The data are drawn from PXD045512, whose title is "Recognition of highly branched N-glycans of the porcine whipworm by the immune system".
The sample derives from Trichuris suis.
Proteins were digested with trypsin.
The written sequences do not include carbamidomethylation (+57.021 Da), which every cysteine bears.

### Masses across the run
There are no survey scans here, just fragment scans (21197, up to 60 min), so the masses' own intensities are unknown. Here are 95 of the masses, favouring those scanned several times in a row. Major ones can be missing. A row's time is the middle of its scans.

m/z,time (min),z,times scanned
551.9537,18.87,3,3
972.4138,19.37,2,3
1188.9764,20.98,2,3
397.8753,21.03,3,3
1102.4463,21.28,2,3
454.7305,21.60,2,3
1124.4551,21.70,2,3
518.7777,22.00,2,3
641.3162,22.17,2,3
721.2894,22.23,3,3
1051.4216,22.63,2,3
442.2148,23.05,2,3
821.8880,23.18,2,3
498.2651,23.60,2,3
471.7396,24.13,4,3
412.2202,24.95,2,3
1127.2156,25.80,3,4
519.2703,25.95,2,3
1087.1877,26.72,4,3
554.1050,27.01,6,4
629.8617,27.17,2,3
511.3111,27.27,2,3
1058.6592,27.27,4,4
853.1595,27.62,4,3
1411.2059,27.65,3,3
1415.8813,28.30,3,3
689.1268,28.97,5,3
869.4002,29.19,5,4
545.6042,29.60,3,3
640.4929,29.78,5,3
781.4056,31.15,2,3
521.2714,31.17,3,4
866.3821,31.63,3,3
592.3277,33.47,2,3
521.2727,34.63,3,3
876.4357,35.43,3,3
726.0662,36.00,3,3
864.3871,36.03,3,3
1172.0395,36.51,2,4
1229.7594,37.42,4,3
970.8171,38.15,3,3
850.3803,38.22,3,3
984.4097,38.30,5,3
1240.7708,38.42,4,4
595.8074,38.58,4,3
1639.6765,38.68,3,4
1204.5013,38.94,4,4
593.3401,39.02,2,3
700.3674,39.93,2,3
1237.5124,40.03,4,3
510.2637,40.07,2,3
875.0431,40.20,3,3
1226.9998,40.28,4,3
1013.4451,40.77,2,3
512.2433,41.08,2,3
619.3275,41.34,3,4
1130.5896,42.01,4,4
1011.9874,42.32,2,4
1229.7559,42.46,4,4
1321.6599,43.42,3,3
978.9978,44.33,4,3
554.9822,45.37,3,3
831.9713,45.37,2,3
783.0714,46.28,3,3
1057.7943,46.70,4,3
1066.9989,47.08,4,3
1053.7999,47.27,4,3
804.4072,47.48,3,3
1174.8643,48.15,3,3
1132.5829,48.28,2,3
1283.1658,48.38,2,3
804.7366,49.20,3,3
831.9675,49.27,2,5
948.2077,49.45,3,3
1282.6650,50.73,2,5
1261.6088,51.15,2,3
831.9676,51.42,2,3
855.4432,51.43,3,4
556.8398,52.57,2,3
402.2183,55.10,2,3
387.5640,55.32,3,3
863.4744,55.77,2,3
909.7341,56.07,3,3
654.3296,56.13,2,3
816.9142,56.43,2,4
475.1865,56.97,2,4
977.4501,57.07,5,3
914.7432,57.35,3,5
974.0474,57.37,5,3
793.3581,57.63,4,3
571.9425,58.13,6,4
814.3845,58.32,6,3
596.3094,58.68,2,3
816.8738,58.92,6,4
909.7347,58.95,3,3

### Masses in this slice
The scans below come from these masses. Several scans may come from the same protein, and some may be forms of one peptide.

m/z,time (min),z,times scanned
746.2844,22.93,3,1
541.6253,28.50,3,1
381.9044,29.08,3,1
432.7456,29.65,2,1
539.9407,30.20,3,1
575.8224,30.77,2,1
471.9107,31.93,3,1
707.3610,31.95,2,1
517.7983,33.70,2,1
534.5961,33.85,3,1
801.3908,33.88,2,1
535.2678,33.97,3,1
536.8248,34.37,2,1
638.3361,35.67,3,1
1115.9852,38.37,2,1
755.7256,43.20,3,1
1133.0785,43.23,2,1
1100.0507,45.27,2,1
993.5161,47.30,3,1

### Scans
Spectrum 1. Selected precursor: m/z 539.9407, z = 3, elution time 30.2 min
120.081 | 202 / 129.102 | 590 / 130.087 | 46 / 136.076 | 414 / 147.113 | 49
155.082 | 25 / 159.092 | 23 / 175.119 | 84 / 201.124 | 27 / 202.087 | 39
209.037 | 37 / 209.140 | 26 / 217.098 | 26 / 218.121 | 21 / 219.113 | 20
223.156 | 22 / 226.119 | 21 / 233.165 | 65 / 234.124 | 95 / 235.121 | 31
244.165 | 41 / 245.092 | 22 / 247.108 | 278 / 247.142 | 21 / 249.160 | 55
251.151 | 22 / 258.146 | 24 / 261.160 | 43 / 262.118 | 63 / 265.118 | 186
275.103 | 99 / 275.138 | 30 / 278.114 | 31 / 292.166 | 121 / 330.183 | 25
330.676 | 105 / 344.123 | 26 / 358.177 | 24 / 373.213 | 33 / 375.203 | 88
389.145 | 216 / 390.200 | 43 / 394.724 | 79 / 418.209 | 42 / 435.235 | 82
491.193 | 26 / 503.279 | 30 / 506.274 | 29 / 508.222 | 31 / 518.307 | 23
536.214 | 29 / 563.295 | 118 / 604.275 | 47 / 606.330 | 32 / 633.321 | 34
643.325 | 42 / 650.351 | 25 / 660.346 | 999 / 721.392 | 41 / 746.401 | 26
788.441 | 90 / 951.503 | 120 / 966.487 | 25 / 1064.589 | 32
Peak identities:
| m/z | ion |
|---|---|
| 175.119 | y1 +R |
| 435.235 | y3 +PY |
| 218.121 | y3++ |
| 506.274 | y4 +A |
| 563.295 | y5 +G |
| 660.346 | y6 +P |
| 330.676 | y6++ |
| 788.441 | y7 +K |
| 394.724 | y7++ |
| 951.503 | y8 +Y |
| 1064.589 | y9 +L |
| 606.330 | y10++ +F |
| 418.209 | y3-NH3 |
| 643.325 | y6-NH3 |
| 275.103 | b2-H2O |
| 389.145 | b3-H2O |
| 536.214 | b4-H2O |
| 265.118 | a2 |
| 155.082 | internal PG |
| 226.119 | internal PGA |
| 233.165 | internal FL-CO |
| 234.124 | internal NF-CO |
| 261.160 | internal FL |
| 262.118 | internal NF |
| 278.114 | internal YN |
| 292.166 | internal YK |
| 375.203 | internal NFL |
| 120.081 | F immonium |
| 136.076 | Y immonium |
Best candidate: EYNFLYKPGAPYR (confidence 99%)
Looks chimeric with: LPHLGCGYAFINEK/3 at m/z 540.27, with y1 147.113, y3 390.200, y4 503.279, b5 518.307, y5 650.351, y6 721.392

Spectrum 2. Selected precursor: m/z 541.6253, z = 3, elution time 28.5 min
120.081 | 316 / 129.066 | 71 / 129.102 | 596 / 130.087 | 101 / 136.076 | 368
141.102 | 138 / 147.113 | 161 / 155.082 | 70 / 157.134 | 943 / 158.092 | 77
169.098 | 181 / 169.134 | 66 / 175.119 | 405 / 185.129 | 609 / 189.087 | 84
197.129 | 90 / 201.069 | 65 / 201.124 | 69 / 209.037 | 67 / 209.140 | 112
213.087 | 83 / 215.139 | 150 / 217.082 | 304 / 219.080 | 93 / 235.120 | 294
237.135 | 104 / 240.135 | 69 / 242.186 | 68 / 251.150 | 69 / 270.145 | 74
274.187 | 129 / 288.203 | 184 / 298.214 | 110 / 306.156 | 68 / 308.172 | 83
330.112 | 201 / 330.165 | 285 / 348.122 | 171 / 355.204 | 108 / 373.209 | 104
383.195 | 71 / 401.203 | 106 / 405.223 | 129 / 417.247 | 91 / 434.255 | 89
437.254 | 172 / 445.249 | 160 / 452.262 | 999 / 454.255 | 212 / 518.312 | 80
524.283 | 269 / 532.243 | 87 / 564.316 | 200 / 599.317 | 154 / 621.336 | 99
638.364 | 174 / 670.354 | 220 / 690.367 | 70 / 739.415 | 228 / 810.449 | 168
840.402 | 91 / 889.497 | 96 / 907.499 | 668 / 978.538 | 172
Peak identities:
| m/z | ion |
|---|---|
| 147.113 | y1 +K |
| 355.204 | y3 +HA |
| 452.262 | y4 +P |
| 638.364 | y6 +SV |
| 739.415 | y7 +T |
| 810.449 | y8 +A |
| 907.499 | y9 +P |
| 454.255 | y9++ |
| 978.538 | y10 +A |
| 185.129 | b2 +AL |
| 532.243 | b5 +MSE |
| 129.102 | y1-H2O |
| 130.087 | y1-NH3 |
| 201.124 | y2-NH3 |
| 434.255 | y4-H2O |
| 621.336 | y6-NH3 |
| 889.497 | y9-H2O |
| 445.249 | y9-H2O++ |
| 157.134 | a2 |
| 141.102 | internal AP-CO |
| 169.098 | internal AP |
| 169.134 | internal VP-CO |
| 189.087 | internal TS |
| 197.129 | internal VP |
| 201.069 | internal MS-H2O |
| 217.082 | internal SE |
| 219.080 | internal MS |
| 235.120 | internal PH |
| 240.135 | internal APA |
| 270.145 | internal PAT |
| 306.156 | internal PHA |
| 330.112 | internal MSE-H2O |
| 330.165 | internal SEI |
| 348.122 | internal MSE |
| 401.203 | internal SEIA |
| 405.223 | internal VPHA |
Best candidate: ALMSEIAPATSVPHAK (confidence 99%)

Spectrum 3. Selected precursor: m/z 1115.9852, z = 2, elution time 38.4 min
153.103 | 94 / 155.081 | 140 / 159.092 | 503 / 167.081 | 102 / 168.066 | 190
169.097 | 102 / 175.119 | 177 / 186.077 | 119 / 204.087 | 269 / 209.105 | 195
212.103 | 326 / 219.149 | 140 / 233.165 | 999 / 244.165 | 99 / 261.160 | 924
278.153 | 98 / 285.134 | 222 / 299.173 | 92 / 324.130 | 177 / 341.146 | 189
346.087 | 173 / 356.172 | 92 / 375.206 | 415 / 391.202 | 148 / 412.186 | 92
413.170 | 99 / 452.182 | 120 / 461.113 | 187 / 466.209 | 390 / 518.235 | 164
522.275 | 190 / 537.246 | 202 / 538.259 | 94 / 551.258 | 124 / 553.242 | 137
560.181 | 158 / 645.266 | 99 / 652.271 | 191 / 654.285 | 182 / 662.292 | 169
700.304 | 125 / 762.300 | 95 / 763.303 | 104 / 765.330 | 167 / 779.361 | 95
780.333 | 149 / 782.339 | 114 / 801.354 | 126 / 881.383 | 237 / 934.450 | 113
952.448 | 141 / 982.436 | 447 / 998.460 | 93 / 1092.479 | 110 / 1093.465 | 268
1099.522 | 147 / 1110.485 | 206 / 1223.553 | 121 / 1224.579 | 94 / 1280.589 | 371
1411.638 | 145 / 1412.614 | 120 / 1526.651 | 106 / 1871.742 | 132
Peak identities: none made
Best candidate: no reliable match

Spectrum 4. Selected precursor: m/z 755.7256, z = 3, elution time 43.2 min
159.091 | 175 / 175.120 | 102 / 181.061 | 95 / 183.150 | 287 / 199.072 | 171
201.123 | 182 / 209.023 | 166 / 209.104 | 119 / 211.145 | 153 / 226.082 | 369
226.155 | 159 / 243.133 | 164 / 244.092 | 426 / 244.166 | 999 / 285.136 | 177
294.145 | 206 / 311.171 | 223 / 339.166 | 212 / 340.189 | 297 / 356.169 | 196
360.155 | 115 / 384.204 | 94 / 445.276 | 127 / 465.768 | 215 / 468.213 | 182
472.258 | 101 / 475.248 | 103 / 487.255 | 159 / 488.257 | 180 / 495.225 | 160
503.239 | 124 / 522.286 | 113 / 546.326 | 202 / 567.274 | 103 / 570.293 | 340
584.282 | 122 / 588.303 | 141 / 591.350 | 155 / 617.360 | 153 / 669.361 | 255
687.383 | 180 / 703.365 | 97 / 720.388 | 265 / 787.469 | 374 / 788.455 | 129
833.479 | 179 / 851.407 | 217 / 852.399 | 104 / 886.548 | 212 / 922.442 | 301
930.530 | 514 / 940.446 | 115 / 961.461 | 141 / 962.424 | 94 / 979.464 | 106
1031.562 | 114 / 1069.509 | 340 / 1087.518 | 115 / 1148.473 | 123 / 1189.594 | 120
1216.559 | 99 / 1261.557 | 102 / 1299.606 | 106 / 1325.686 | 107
Peak identities:
| m/z | ion |
|---|---|
| 244.166 | y2 +PK |
| 591.350 | y5 +FTV |
| 720.388 | y6 +E |
| 833.479 | y7 +L |
| 930.530 | y8 +P |
| 465.768 | y8++ |
| 244.092 | b2 +EN |
| 940.446 | b8 |
| 1087.518 | b9 +F |
| 226.155 | y2-H2O |
| 703.365 | y6-NH3 |
| 226.082 | b2-H2O |
| 339.166 | b3-H2O |
| 468.213 | b4-H2O |
| 567.274 | b5-H2O |
| 851.407 | b7-H2O |
| 922.442 | b8-H2O |
| 1069.509 | b9-H2O |
| 183.150 | internal PL-CO |
| 201.123 | internal TV |
| 209.104 | internal HA |
| 211.145 | internal PL |
| 243.133 | internal IE |
| 285.136 | internal FH |
| 356.169 | internal FHA |
| 384.204 | internal VFH |
| 487.255 | internal PLEF |
| 503.239 | internal FHAF |
| 588.303 | internal PLEFT |
Best candidate: ENIEVFHAFFTPLEFTVPK (confidence 99%)

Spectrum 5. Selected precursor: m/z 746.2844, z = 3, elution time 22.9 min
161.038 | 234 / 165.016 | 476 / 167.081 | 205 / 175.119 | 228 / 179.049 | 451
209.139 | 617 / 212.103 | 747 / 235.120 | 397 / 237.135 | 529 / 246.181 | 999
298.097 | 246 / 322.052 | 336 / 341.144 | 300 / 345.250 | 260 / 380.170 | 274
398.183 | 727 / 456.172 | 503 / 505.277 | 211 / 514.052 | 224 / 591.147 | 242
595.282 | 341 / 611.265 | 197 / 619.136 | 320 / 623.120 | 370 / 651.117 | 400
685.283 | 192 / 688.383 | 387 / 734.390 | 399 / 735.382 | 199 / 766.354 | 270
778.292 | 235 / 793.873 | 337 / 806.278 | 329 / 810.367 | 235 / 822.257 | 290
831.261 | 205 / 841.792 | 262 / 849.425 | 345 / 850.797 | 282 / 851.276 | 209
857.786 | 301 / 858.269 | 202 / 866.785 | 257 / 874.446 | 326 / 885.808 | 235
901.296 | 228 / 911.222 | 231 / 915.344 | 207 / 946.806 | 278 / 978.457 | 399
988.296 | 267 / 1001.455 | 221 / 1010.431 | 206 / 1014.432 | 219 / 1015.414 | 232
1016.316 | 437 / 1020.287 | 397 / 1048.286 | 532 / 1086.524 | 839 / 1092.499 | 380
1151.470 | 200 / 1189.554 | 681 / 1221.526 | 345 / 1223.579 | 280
Peak identities: none made
Best candidate: not identified

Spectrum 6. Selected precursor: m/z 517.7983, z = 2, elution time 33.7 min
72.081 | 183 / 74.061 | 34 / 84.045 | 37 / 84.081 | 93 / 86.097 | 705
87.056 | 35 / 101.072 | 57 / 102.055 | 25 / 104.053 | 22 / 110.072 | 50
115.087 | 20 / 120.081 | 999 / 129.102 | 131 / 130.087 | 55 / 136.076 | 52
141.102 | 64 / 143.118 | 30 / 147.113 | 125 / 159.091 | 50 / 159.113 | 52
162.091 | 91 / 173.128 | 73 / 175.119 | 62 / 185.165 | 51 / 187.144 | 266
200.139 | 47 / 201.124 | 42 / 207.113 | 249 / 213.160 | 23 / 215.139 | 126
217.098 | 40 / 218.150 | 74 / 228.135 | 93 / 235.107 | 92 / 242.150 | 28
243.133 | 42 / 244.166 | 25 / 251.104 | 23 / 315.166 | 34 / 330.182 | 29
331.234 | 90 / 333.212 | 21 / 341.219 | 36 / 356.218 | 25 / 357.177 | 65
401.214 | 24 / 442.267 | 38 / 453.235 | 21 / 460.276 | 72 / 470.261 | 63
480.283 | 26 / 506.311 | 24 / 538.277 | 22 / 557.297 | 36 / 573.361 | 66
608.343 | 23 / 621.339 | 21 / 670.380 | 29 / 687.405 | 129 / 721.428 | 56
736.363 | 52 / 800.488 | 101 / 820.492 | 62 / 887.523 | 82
Peak identities:
| m/z | ion |
|---|---|
| 147.113 | y1 +K |
| 218.150 | y2 +A |
| 331.234 | y3 +L |
| 460.276 | y4 +E |
| 573.361 | y5 +I |
| 687.405 | y6 +N |
| 800.488 | y7 +L |
| 887.523 | y8 +S |
| 235.107 | b2 +FS |
| 129.102 | y1-H2O |
| 130.087 | y1-NH3 |
| 200.139 | y2-H2O |
| 201.124 | y2-NH3 |
| 442.267 | y4-H2O |
| 670.380 | y6-NH3 |
| 217.098 | b2-H2O |
| 330.182 | b3-H2O |
| 207.113 | a2 |
| 228.135 | internal LN |
| 243.133 | internal IE |
| 315.166 | internal SLN |
| 341.219 | internal LNI |
| 356.218 | internal IEL |
| 357.177 | internal NIE |
| 470.261 | internal LNIE |
| 84.045 | E-H2O immonium |
| 84.081 | K-NH3 immonium |
| 86.097 | L/I immonium |
| 87.056 | N immonium |
| 102.055 | E immonium |
| 120.081 | F immonium |
Best candidate: FSLNIELAK (confidence 99%)
Looks chimeric with: TLVLQFSVK/2 at m/z 517.82, with b2 215.139, y3 333.212, y4 480.283, y5 608.343, y6 721.428, y7 820.492

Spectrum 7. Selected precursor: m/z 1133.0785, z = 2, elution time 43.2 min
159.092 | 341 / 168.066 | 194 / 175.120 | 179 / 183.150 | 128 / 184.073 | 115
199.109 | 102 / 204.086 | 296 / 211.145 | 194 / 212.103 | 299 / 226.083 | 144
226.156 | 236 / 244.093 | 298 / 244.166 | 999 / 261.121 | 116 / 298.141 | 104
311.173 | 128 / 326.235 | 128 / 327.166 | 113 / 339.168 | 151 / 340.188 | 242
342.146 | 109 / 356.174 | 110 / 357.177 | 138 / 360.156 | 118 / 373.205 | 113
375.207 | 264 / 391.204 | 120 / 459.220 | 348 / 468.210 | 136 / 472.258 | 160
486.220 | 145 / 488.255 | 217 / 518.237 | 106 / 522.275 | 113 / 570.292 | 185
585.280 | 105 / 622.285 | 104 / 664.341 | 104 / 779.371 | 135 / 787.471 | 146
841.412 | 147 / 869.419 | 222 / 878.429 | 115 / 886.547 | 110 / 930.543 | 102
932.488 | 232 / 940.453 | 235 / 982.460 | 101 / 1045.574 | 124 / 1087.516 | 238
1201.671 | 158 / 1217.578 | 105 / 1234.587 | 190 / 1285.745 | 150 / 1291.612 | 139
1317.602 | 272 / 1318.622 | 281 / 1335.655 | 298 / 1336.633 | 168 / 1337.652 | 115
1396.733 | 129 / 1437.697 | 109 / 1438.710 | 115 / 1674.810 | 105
The same neutral mass as scan 4, at another charge and at about the same time. Recurring here: that scan's b2, b8, b9, y2 and y8.
Peak identities:
| m/z | ion |
|---|---|
| 244.166 | y2 +PK |
| 930.543 | y8 |
| 1396.733 | y12 |
| 244.093 | b2 +EN |
| 357.177 | b3 +I |
| 486.220 | b4 +E |
| 585.280 | b5 +V |
| 869.419 | b7 +FH |
| 940.453 | b8 +A |
| 1087.516 | b9 +F |
| 1234.587 | b10 +F |
| 1335.655 | b11 +T |
| 1674.810 | b14 +PLE |
| 226.156 | y2-H2O |
| 226.083 | b2-H2O |
| 339.168 | b3-H2O |
| 468.210 | b4-H2O |
| 1217.578 | b10-NH3 |
| 1317.602 | b11-H2O |
| 1318.622 | b11-NH3 |
| 340.188 | internal PLE |
| 356.174 | internal FHA |
Best candidate: ENIEVFHAFFTPLEFTVPK (confidence 99%)

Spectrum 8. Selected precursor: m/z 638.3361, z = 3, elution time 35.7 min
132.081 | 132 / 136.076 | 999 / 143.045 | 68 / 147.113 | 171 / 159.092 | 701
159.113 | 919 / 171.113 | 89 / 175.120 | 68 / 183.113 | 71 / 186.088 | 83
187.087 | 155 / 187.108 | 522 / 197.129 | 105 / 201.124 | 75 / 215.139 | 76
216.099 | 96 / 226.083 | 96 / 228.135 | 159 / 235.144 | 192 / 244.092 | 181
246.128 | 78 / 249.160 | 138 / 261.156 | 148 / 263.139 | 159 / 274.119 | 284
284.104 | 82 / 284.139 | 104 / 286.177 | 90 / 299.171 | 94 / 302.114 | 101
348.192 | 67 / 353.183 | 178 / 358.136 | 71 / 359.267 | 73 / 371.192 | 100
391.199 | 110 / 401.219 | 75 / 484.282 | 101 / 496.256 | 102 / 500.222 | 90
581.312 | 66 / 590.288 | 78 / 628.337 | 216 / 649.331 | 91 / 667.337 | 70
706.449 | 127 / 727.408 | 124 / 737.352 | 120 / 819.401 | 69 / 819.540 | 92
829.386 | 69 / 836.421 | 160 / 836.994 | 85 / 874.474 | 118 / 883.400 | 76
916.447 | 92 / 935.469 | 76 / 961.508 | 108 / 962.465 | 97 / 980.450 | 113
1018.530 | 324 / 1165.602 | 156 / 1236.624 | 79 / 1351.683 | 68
Peak identities:
| m/z | ion |
|---|---|
| 147.113 | y1 +K |
| 484.282 | y4 +HSL |
| 628.337 | y6 +GS |
| 727.408 | y7 +V |
| 874.474 | y8 +F |
| 961.508 | y9 +S |
| 1018.530 | y10 +G |
| 1165.602 | y11 +F |
| 1236.624 | y12 +A |
| 187.108 | b2 +SV |
| 286.177 | b3 +V |
| 667.337 | y13-NH3++ |
| 159.113 | a2 |
| 183.113 | internal SL-H2O |
| 186.088 | internal NA |
| 201.124 | internal SL |
| 228.135 | internal LN |
| 235.144 | internal VY-CO |
| 263.139 | internal VY |
| 299.171 | internal LNA |
| 391.199 | internal YLN |
| 136.076 | Y immonium |
Best candidate: SVVYLNAFGSFVGSHSLK as its M+1 isotope (confidence 85%); SVVYLN(deam)AFGSFVGSHSLK (confidence 15%)
The extra dalton could be deamidation or an isotope peak.

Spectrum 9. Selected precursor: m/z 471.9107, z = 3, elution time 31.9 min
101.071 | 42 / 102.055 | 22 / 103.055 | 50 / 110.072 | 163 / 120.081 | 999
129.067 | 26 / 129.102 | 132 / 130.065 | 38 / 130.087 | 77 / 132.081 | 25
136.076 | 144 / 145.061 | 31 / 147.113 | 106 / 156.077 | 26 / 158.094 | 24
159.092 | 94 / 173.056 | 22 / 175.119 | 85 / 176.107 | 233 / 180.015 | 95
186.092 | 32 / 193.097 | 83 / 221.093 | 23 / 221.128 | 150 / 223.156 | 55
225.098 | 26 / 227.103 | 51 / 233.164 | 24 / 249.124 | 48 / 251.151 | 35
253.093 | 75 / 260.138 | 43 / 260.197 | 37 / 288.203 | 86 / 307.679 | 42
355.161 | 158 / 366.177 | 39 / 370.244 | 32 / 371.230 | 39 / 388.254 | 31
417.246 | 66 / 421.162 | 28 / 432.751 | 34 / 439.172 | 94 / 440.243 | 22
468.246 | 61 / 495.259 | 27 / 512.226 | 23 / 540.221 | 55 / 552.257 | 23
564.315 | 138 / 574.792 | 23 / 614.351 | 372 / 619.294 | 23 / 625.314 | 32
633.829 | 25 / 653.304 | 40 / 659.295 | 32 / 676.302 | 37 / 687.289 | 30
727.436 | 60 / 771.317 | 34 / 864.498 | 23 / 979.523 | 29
Peak identities:
| m/z | ion |
|---|---|
| 147.113 | y1 +K |
| 260.197 | y2 +L |
| 388.254 | y3 +Q |
| 614.351 | y5 +PE |
| 307.679 | y5++ |
| 727.436 | y6 +I |
| 864.498 | y7 +H |
| 432.751 | y7++ |
| 979.523 | y8 +D |
| 633.829 | y10++ +TW |
| 249.124 | b2 +FT |
| 687.289 | b5 +WDH |
| 129.102 | y1-H2O |
| 130.087 | y1-NH3 |
| 370.244 | y3-H2O |
| 371.230 | y3-NH3 |
| 574.792 | y9-NH3++ |
| 221.128 | a2 |
| 659.295 | a5 |
| 223.156 | internal HI-CO |
| 225.098 | internal DH-CO |
| 227.103 | internal PE |
| 251.151 | internal HI |
| 253.093 | internal DH |
| 355.161 | internal PEQ |
| 366.177 | internal DHI |
| 439.172 | internal WDH |
| 468.246 | internal IPEQ |
| 540.221 | internal TWDH |
| 552.257 | internal WDHI |
| 101.071 | Q immonium |
| 102.055 | E immonium |
| 110.072 | H immonium |
| 120.081 | F immonium |
| 159.092 | W immonium |
Best candidate: FTWDHIPEQLK (confidence 99%)

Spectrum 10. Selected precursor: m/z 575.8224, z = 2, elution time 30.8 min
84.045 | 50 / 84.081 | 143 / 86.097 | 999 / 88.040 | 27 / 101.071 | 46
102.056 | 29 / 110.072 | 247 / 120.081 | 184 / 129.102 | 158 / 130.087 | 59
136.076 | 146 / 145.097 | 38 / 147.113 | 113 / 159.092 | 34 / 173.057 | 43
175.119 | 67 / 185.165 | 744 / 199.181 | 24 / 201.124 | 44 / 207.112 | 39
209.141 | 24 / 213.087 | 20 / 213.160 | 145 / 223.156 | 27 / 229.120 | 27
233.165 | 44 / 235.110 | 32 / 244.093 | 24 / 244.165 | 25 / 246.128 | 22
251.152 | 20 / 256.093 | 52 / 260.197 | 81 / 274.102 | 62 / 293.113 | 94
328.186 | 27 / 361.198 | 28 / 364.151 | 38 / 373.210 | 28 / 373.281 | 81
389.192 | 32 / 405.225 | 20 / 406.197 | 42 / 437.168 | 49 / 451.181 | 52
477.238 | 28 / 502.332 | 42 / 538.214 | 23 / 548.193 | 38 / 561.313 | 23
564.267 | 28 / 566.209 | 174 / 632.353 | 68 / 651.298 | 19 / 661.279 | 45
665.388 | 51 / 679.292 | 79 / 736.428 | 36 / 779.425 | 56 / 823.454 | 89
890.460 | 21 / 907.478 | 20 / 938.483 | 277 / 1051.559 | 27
Peak identities:
| m/z | ion |
|---|---|
| 147.113 | y1 +K |
| 260.197 | y2 +I |
| 373.281 | y3 +I |
| 665.388 | y5 +YE |
| 736.428 | y6 +A |
| 823.454 | y7 +S |
| 938.483 | y8 +D |
| 1051.559 | y9 +I |
| 213.160 | b2 +VI |
| 328.186 | b3 +D |
| 129.102 | y1-H2O |
| 130.087 | y1-NH3 |
| 185.165 | a2 |
| 201.124 | internal ID-CO |
| 207.112 | internal AY-CO |
| 229.120 | internal ID |
| 235.110 | internal AY |
| 256.093 | internal DSA-H2O |
| 274.102 | internal DSA |
| 293.113 | internal YE |
| 364.151 | internal AYE |
| 406.197 | internal YEI |
| 437.168 | internal DSAY |
| 451.181 | internal SAYE |
| 477.238 | internal AYEI |
| 84.045 | E-H2O immonium |
| 84.081 | K-NH3 immonium |
| 86.097 | L/I immonium |
| 88.040 | D immonium |
| 102.056 | E immonium |
| 136.076 | Y immonium |
Best candidate: VIDSAYEIIK (confidence 99%)

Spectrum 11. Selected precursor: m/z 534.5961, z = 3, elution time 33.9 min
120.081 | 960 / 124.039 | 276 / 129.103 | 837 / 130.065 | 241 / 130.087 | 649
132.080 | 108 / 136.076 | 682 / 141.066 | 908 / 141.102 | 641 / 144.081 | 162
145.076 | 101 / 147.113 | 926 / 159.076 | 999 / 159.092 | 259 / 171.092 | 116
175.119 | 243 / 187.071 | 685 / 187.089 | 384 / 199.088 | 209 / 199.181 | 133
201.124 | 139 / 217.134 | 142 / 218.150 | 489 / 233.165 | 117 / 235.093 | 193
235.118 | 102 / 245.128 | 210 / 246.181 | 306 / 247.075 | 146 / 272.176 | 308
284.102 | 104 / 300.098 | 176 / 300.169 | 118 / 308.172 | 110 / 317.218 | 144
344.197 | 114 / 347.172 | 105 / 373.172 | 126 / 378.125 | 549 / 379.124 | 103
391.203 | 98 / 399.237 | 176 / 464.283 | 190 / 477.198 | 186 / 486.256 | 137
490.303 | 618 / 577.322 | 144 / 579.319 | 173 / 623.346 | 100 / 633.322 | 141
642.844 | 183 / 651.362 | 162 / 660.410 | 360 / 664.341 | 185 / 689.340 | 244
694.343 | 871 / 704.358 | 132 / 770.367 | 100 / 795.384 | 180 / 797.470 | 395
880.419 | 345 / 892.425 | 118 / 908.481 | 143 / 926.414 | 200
Peak identities:
| m/z | ion |
|---|---|
| 147.113 | y1 +K |
| 246.181 | y2 +V |
| 490.303 | y4 +PF |
| 660.410 | y6 +GL |
| 797.470 | y7 +H |
| 399.237 | y7++ |
| 577.322 | y10++ +DLQ |
| 642.844 | y11++ +M |
| 187.071 | b2 +GE |
| 129.103 | y1-H2O |
| 130.087 | y1-NH3 |
| 300.098 | b3-H2O |
| 159.076 | a2 |
| 308.172 | internal HGL |
| 344.197 | internal PFV |
| 120.081 | F immonium |
Best candidate: GEMMDLQHGLPFVK (confidence 99%)

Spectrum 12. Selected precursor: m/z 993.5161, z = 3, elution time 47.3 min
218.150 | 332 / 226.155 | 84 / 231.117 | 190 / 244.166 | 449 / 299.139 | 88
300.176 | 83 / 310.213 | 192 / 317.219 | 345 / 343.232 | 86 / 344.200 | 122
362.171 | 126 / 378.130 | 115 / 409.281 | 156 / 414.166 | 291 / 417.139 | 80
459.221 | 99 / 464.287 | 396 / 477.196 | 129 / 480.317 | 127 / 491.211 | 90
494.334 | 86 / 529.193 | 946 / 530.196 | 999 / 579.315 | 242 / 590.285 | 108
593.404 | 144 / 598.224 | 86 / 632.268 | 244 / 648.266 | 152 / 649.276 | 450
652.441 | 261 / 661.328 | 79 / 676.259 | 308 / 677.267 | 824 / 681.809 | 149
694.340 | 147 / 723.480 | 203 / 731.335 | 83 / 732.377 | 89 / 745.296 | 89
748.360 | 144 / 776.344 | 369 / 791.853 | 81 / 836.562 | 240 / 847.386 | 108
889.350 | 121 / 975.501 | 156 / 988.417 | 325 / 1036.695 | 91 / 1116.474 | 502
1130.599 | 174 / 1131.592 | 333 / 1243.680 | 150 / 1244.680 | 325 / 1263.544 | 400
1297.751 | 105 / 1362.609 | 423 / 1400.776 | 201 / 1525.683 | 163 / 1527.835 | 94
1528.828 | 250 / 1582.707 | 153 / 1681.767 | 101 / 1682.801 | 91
Peak identities:
| m/z | ion |
|---|---|
| 244.166 | y2 +PK |
| 343.232 | y3 +V |
| 652.441 | y6 +PVL |
| 723.480 | y7 +A |
| 836.562 | y8 +L |
| 1297.751 | y12 |
| 598.224 | b5 |
| 745.296 | b6 +F |
| 889.350 | b8 +SG |
| 988.417 | b9 +V |
| 1116.474 | b10 +Q |
| 1263.544 | b11 +F |
| 632.268 | b11++ |
| 1362.609 | b12 +V |
| 681.809 | b12++ |
| 1525.683 | b13 +Y |
| 1582.707 | b14 +G |
| 791.853 | b14++ |
| 1681.767 | b15 +V |
| 226.155 | y2-H2O |
| 231.117 | a2 |
| 310.213 | internal PVL |
| 409.281 | internal PVLV |
Best candidate: (pyro)-QFSDHFSGVQFVYGVTCTVLAPVLVPK (confidence 90%)

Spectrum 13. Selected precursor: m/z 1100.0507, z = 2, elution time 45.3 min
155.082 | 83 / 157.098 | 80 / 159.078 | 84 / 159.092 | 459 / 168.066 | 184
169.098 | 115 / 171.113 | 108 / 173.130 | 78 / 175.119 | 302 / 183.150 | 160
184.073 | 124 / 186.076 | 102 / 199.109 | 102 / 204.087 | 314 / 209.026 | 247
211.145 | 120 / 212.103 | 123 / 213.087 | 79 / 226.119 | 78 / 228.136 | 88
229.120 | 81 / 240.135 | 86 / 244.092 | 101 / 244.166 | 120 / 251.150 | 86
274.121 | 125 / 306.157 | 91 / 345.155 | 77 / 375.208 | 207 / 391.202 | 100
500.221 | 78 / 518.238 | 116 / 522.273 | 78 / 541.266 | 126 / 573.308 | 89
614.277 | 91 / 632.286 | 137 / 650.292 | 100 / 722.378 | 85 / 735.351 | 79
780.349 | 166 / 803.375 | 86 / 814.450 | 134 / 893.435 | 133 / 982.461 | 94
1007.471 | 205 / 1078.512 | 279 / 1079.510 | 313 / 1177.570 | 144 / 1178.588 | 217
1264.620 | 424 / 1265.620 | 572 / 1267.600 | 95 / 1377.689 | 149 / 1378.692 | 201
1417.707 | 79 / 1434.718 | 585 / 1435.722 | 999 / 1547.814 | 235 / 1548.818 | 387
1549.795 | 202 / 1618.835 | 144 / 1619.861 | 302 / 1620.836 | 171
Peak identities:
| m/z | ion |
|---|---|
| 175.119 | y1 +R |
| 306.157 | y2 +M |
| 780.349 | y6 |
| 893.435 | y7 +I |
| 1007.471 | y8 +N |
| 1078.512 | y9 +A |
| 1177.570 | y10 +V |
| 1264.620 | y11 +S |
| 1377.689 | y12 +L |
| 1434.718 | y13 +G |
| 1547.814 | y14 +I |
| 1618.835 | y15 +A |
| 650.292 | b6 |
| 1417.707 | y13-NH3 |
| 632.286 | b6-H2O |
| 345.155 | internal SWA |
| 159.092 | W immonium |
| 1079.510 | y9 M+1 |
| 1265.620 | y11 M+1 |
| 1378.692 | y12 M+1 |
| 1435.722 | y13 M+1 |
| 1548.818 | y14 M+1 |
Best candidate: GFTSWAIGLSVANICNSIMR as its M+2 isotope (confidence 99%)

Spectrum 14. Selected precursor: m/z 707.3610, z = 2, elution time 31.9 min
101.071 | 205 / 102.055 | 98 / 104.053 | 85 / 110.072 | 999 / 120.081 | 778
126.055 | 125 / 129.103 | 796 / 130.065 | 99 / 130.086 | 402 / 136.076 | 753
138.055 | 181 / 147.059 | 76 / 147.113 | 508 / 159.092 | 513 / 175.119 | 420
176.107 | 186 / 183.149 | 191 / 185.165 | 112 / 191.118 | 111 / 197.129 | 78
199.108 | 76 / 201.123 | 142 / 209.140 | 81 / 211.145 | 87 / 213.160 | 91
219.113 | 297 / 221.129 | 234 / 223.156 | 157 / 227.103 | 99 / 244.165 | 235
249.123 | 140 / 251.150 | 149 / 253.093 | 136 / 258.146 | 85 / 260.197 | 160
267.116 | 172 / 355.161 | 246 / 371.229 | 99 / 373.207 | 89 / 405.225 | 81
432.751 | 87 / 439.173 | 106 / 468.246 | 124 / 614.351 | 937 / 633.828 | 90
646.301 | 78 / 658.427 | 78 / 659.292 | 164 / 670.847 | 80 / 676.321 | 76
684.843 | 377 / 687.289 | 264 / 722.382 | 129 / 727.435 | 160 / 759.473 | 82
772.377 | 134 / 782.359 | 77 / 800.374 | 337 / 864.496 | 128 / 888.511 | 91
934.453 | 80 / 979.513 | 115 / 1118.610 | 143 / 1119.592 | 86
The same neutral mass as scan 9, in a different charge state and at about the same time. The peaks in common include scan 9's y1, y2, y5, y6, y7, y7++, y8 and y10++.
Peak identities:
| m/z | ion |
|---|---|
| 147.113 | y1 +K |
| 260.197 | y2 +L |
| 614.351 | y5 +PEQ |
| 727.435 | y6 +I |
| 864.496 | y7 +H |
| 432.751 | y7++ |
| 979.513 | y8 +D |
| 633.828 | y10++ +TW |
| 249.123 | b2 +FT |
| 687.289 | b5 +WDH |
| 800.374 | b6 +I |
| 129.103 | y1-H2O |
| 130.086 | y1-NH3 |
| 371.229 | y3-NH3 |
| 782.359 | b6-H2O |
| 221.129 | a2 |
| 659.292 | a5 |
| 772.377 | a6 |
| 183.149 | internal IP-CO |
| 199.108 | internal PE-CO |
| 211.145 | internal IP |
| 223.156 | internal HI-CO |
| 227.103 | internal PE |
| 251.150 | internal HI |
| 253.093 | internal DH |
| 355.161 | internal PEQ |
| 439.173 | internal WDH |
| 468.246 | internal IPEQ |
| 101.071 | Q immonium |
| 102.055 | E immonium |
| 110.072 | H immonium |
| 120.081 | F immonium |
| 159.092 | W immonium |
Best candidate: FTWDHIPEQLK (confidence 99%)

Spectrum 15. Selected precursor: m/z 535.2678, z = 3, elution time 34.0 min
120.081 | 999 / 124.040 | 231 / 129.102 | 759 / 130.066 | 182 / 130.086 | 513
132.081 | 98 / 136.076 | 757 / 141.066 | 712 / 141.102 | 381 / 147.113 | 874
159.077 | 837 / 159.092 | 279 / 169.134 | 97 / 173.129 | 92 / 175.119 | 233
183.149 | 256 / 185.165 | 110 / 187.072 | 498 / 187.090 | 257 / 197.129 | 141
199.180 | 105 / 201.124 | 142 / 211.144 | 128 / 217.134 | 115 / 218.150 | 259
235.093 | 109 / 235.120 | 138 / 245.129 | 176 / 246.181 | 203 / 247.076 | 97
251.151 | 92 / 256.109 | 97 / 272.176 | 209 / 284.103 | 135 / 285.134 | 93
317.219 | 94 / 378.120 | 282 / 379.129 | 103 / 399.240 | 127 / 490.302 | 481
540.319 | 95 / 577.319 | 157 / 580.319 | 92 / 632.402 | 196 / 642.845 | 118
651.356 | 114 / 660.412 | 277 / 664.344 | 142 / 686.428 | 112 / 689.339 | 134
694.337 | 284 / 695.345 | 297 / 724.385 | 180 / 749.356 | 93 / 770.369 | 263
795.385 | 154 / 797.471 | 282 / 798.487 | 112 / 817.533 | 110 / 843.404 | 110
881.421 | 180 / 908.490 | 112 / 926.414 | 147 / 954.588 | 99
Peak identities:
| m/z | ion |
|---|---|
| 147.113 | y1 +K |
| 246.181 | y2 +V |
| 197.129 | y3++ +F |
| 490.302 | y4 +P |
| 660.412 | y6 +GL |
| 797.471 | y7 +H |
| 399.240 | y7++ |
| 577.319 | y10++ +DLQ |
| 642.845 | y11++ +M |
| 187.072 | b2 +GE |
| 129.102 | y1-H2O |
| 130.086 | y1-NH3 |
| 908.490 | y8-NH3 |
| 159.077 | a2 |
| 120.081 | F immonium |
Best candidate: GEMMDLQHGLPFVK as its M+2 isotope (confidence 99%)

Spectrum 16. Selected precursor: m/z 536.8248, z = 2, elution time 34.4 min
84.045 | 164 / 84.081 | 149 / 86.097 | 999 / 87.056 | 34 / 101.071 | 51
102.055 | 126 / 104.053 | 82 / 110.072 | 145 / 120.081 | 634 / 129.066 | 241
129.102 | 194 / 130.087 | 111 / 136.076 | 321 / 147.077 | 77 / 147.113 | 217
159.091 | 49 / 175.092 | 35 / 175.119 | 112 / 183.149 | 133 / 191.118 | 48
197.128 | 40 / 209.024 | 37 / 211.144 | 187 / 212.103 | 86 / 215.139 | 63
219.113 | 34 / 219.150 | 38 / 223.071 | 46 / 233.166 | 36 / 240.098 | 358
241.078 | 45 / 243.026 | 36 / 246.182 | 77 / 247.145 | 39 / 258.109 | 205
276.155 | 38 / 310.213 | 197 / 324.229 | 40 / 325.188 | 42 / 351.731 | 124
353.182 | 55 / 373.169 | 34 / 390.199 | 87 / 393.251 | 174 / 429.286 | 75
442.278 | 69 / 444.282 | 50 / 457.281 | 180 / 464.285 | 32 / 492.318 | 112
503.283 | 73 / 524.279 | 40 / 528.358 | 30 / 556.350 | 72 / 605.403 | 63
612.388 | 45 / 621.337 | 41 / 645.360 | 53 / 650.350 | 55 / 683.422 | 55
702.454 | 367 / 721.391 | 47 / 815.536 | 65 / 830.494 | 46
Peak identities:
| m/z | ion |
|---|---|
| 147.113 | y1 +K |
| 246.182 | y2 +V |
| 393.251 | y3 +F |
| 492.318 | y4 +V |
| 605.403 | y5 +L |
| 702.454 | y6 +P |
| 351.731 | y6++ |
| 815.536 | y7 +L |
| 258.109 | b2 +EQ |
| 129.102 | y1-H2O |
| 130.087 | y1-NH3 |
| 240.098 | b2-H2O |
| 353.182 | b3-H2O |
| 102.055 | a1 |
| 183.149 | internal LP-CO |
| 211.144 | internal LP |
| 219.150 | internal VF-CO |
| 247.145 | internal VF |
| 310.213 | internal PLV |
| 324.229 | internal LPL |
| 457.281 | internal PLVF |
| 556.350 | internal PLVFV |
| 84.045 | E-H2O immonium |
| 84.081 | K-NH3 immonium |
| 86.097 | L/I immonium |
| 101.071 | Q immonium |
| 120.081 | F immonium |
Best candidate: EQLPLVFVK (confidence 99%)

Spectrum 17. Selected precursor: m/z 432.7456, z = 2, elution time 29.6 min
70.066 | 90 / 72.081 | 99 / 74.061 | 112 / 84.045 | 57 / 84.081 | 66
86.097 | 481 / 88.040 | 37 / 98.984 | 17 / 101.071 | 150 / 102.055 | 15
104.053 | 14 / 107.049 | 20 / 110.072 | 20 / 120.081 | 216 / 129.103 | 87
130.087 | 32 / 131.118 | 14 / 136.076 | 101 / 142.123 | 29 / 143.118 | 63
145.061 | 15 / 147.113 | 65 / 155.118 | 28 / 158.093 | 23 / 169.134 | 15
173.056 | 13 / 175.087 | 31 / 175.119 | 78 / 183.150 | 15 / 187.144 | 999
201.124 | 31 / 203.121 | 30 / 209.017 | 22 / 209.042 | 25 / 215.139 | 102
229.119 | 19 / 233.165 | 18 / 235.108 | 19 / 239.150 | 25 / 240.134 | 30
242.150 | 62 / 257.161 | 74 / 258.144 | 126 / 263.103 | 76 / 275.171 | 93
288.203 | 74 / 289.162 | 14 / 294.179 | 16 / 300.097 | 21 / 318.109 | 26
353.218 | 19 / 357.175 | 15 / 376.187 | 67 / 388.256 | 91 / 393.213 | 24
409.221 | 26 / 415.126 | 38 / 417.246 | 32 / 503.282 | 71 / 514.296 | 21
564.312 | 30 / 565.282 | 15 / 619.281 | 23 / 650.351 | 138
Peak identities:
| m/z | ion |
|---|---|
| 147.113 | y1 +K |
| 275.171 | y2 +Q |
| 388.256 | y3 +I |
| 503.282 | y4 +D |
| 650.351 | y5 +F |
| 215.139 | b2 +TL |
| 129.103 | y1-H2O |
| 130.087 | y1-NH3 |
| 257.161 | y2-H2O |
| 258.144 | y2-NH3 |
| 74.061 | a1 |
| 187.144 | a2 |
| 201.124 | internal DI-CO |
| 229.119 | internal DI |
| 235.108 | internal FD-CO |
| 242.150 | internal IQ |
| 263.103 | internal FD |
| 357.175 | internal DIQ |
| 376.187 | internal LFD |
| 84.045 | Q-NH3 immonium |
| 84.081 | K-NH3 immonium |
| 86.097 | L/I immonium |
| 88.040 | D immonium |
| 101.071 | Q immonium |
| 120.081 | F immonium |
Best candidate: TLFDIQK (confidence 99%)

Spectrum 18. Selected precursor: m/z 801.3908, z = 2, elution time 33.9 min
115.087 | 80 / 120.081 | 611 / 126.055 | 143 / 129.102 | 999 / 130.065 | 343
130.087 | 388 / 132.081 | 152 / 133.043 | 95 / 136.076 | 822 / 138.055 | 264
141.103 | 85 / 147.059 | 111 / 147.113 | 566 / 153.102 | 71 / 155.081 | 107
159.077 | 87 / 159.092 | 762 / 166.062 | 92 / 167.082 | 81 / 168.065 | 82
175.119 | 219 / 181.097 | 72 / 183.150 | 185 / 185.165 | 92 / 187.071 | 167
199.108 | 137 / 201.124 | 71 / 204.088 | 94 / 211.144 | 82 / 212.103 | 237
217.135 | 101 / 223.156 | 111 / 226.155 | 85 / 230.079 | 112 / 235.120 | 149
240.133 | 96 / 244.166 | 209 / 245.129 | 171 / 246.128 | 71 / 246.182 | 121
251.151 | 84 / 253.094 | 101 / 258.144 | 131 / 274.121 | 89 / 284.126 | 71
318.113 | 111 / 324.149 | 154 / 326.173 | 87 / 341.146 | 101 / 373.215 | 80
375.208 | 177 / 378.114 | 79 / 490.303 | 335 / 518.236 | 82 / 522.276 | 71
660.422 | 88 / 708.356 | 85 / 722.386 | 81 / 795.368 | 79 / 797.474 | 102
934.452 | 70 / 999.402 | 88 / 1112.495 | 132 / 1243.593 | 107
Same neutral mass as scan 11, in a different charge state and at about the same time. The peaks in common include scan 11's b2, y1, y2, y4 and y7.
Peak identities:
| m/z | ion |
|---|---|
| 147.113 | y1 +K |
| 246.182 | y2 +V |
| 490.303 | y4 +PF |
| 797.474 | y7 +HGL |
| 708.356 | y12++ |
| 187.071 | b2 +GE |
| 318.113 | b3 +M |
| 999.402 | b9 |
| 1112.495 | b10 +L |
| 129.102 | y1-H2O |
| 130.087 | y1-NH3 |
| 159.077 | a2 |
| 378.114 | internal MMD |
| 120.081 | F immonium |
Best candidate: GEMMDLQHGLPFVK (confidence 99%)

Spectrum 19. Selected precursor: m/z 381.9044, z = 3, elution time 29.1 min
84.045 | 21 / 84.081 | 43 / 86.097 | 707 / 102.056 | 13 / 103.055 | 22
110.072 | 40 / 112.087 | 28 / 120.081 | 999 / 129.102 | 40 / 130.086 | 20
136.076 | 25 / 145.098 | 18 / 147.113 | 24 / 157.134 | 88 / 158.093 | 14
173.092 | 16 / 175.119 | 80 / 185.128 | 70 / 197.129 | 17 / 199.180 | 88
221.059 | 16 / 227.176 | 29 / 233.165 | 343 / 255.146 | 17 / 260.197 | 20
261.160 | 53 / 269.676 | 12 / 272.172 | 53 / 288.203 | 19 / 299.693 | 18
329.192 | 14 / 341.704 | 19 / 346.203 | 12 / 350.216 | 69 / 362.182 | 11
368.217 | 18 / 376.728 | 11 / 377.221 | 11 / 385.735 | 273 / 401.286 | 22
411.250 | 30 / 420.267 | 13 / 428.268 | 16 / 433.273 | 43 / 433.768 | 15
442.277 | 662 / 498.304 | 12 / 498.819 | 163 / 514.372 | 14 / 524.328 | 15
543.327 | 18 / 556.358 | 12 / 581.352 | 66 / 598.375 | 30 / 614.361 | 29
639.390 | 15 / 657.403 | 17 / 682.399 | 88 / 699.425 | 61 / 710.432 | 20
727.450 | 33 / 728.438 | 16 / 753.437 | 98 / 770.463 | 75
Peak identities:
| m/z | ion |
|---|---|
| 175.119 | y1 +R |
| 272.172 | y2 +P |
| 598.375 | y5 +GLR |
| 299.693 | y5++ |
| 699.425 | y6 +T |
| 350.216 | y6++ |
| 770.463 | y7 +A |
| 385.735 | y7++ |
| 442.277 | y8++ +I |
| 498.819 | y9++ +L |
| 261.160 | b2 +FL |
| 158.093 | y1-NH3 |
| 255.146 | y2-NH3 |
| 411.250 | y3-NH3 |
| 524.328 | y4-NH3 |
| 581.352 | y5-NH3 |
| 682.399 | y6-NH3 |
| 341.704 | y6-NH3++ |
| 753.437 | y7-NH3 |
| 376.728 | y7-H2O++ |
| 377.221 | y7-NH3++ |
| 433.273 | y8-H2O++ |
| 433.768 | y8-NH3++ |
| 233.165 | a2 |
| 145.098 | internal AT-CO |
| 157.134 | internal IA-CO |
| 173.092 | internal AT |
| 185.128 | internal IA |
| 199.180 | internal LI-CO |
| 227.176 | internal LI |
| 86.097 | L/I immonium |
| 112.087 | R-NH3 immonium |
| 120.081 | F immonium |
Best candidate: FLIATGLRPR (confidence 99%)

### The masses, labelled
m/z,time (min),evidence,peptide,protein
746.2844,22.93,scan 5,no label,-
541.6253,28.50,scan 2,ALMSEIAPATSVPHAK,L-lactate dehydrogenase (A0A085LZ47)
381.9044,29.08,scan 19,FLIATGLRPR,thioredoxin-disulfide reductase (NADPH) (A0A085LUI7)
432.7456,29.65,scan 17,TLFDIQK,L-lactate dehydrogenase (A0A085LZ47)
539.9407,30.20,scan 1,EYNFLYKPGAPYR,Lipase maturation factor (A0A085M8H6)
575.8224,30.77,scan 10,VIDSAYEIIK,L-lactate dehydrogenase (A0A085LZ47)
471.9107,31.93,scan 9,FTWDHIPEQLK,Lipase maturation factor (A0A085M8H6)
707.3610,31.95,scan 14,FTWDHIPEQLK,Lipase maturation factor (A0A085M8H6)
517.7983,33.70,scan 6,FSLNIELAK,Lipase maturation factor (A0A085M8H6)
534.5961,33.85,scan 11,GEMMDLQHGLPFVK,L-lactate dehydrogenase (A0A085LZ47)
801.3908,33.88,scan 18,GEMMDLQHGLPFVK,L-lactate dehydrogenase (A0A085LZ47)
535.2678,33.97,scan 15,GEMMDLQHGLPFVK as its M+2 isotope,L-lactate dehydrogenase (A0A085LZ47)
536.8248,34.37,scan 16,EQLPLVFVK,thioredoxin-disulfide reductase (NADPH) (A0A085LUI7)
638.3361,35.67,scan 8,SVVYLNAFGSFVGSHSLK as its M+1 isotope,thioredoxin-disulfide reductase (NADPH) (A0A085LUI7)
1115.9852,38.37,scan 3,no label,-
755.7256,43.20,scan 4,ENIEVFHAFFTPLEFTVPK,thioredoxin-disulfide reductase (NADPH) (A0A085LUI7)
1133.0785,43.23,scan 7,ENIEVFHAFFTPLEFTVPK,thioredoxin-disulfide reductase (NADPH) (A0A085LUI7)
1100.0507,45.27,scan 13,GFTSWAIGLSVANICNSIMR as its M+2 isotope,L-lactate dehydrogenase (A0A085LZ47)
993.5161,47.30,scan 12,(pyro)-QFSDHFSGVQFVYGVTCTVLAPVLVPK,Lipase maturation factor (A0A085M8H6)

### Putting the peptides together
- Scans 1, 6, 9, 12 and 14: 4 peptides of Lipase maturation factor (M513_05628, A0A085M8H6). These scans cover residues 334-342, 416-426, 470-482 and 614-640 of its 684 residues.
- Scans 2, 10, 11, 13, 15, 17 and 18: 5 peptides of L-lactate dehydrogenase (M513_08871, A0A085LZ47). These scans cover residues 59-74, 112-125, 301-310, 313-332 and 403-409 of its 413 residues.
- Scans 4, 7, 8, 16 and 19: 4 peptides of thioredoxin-disulfide reductase (NADPH) (M513_10488, A0A085LUI7). These scans cover residues 696-704, 843-860, 876-885 and 1080-1098 of its 1181 residues.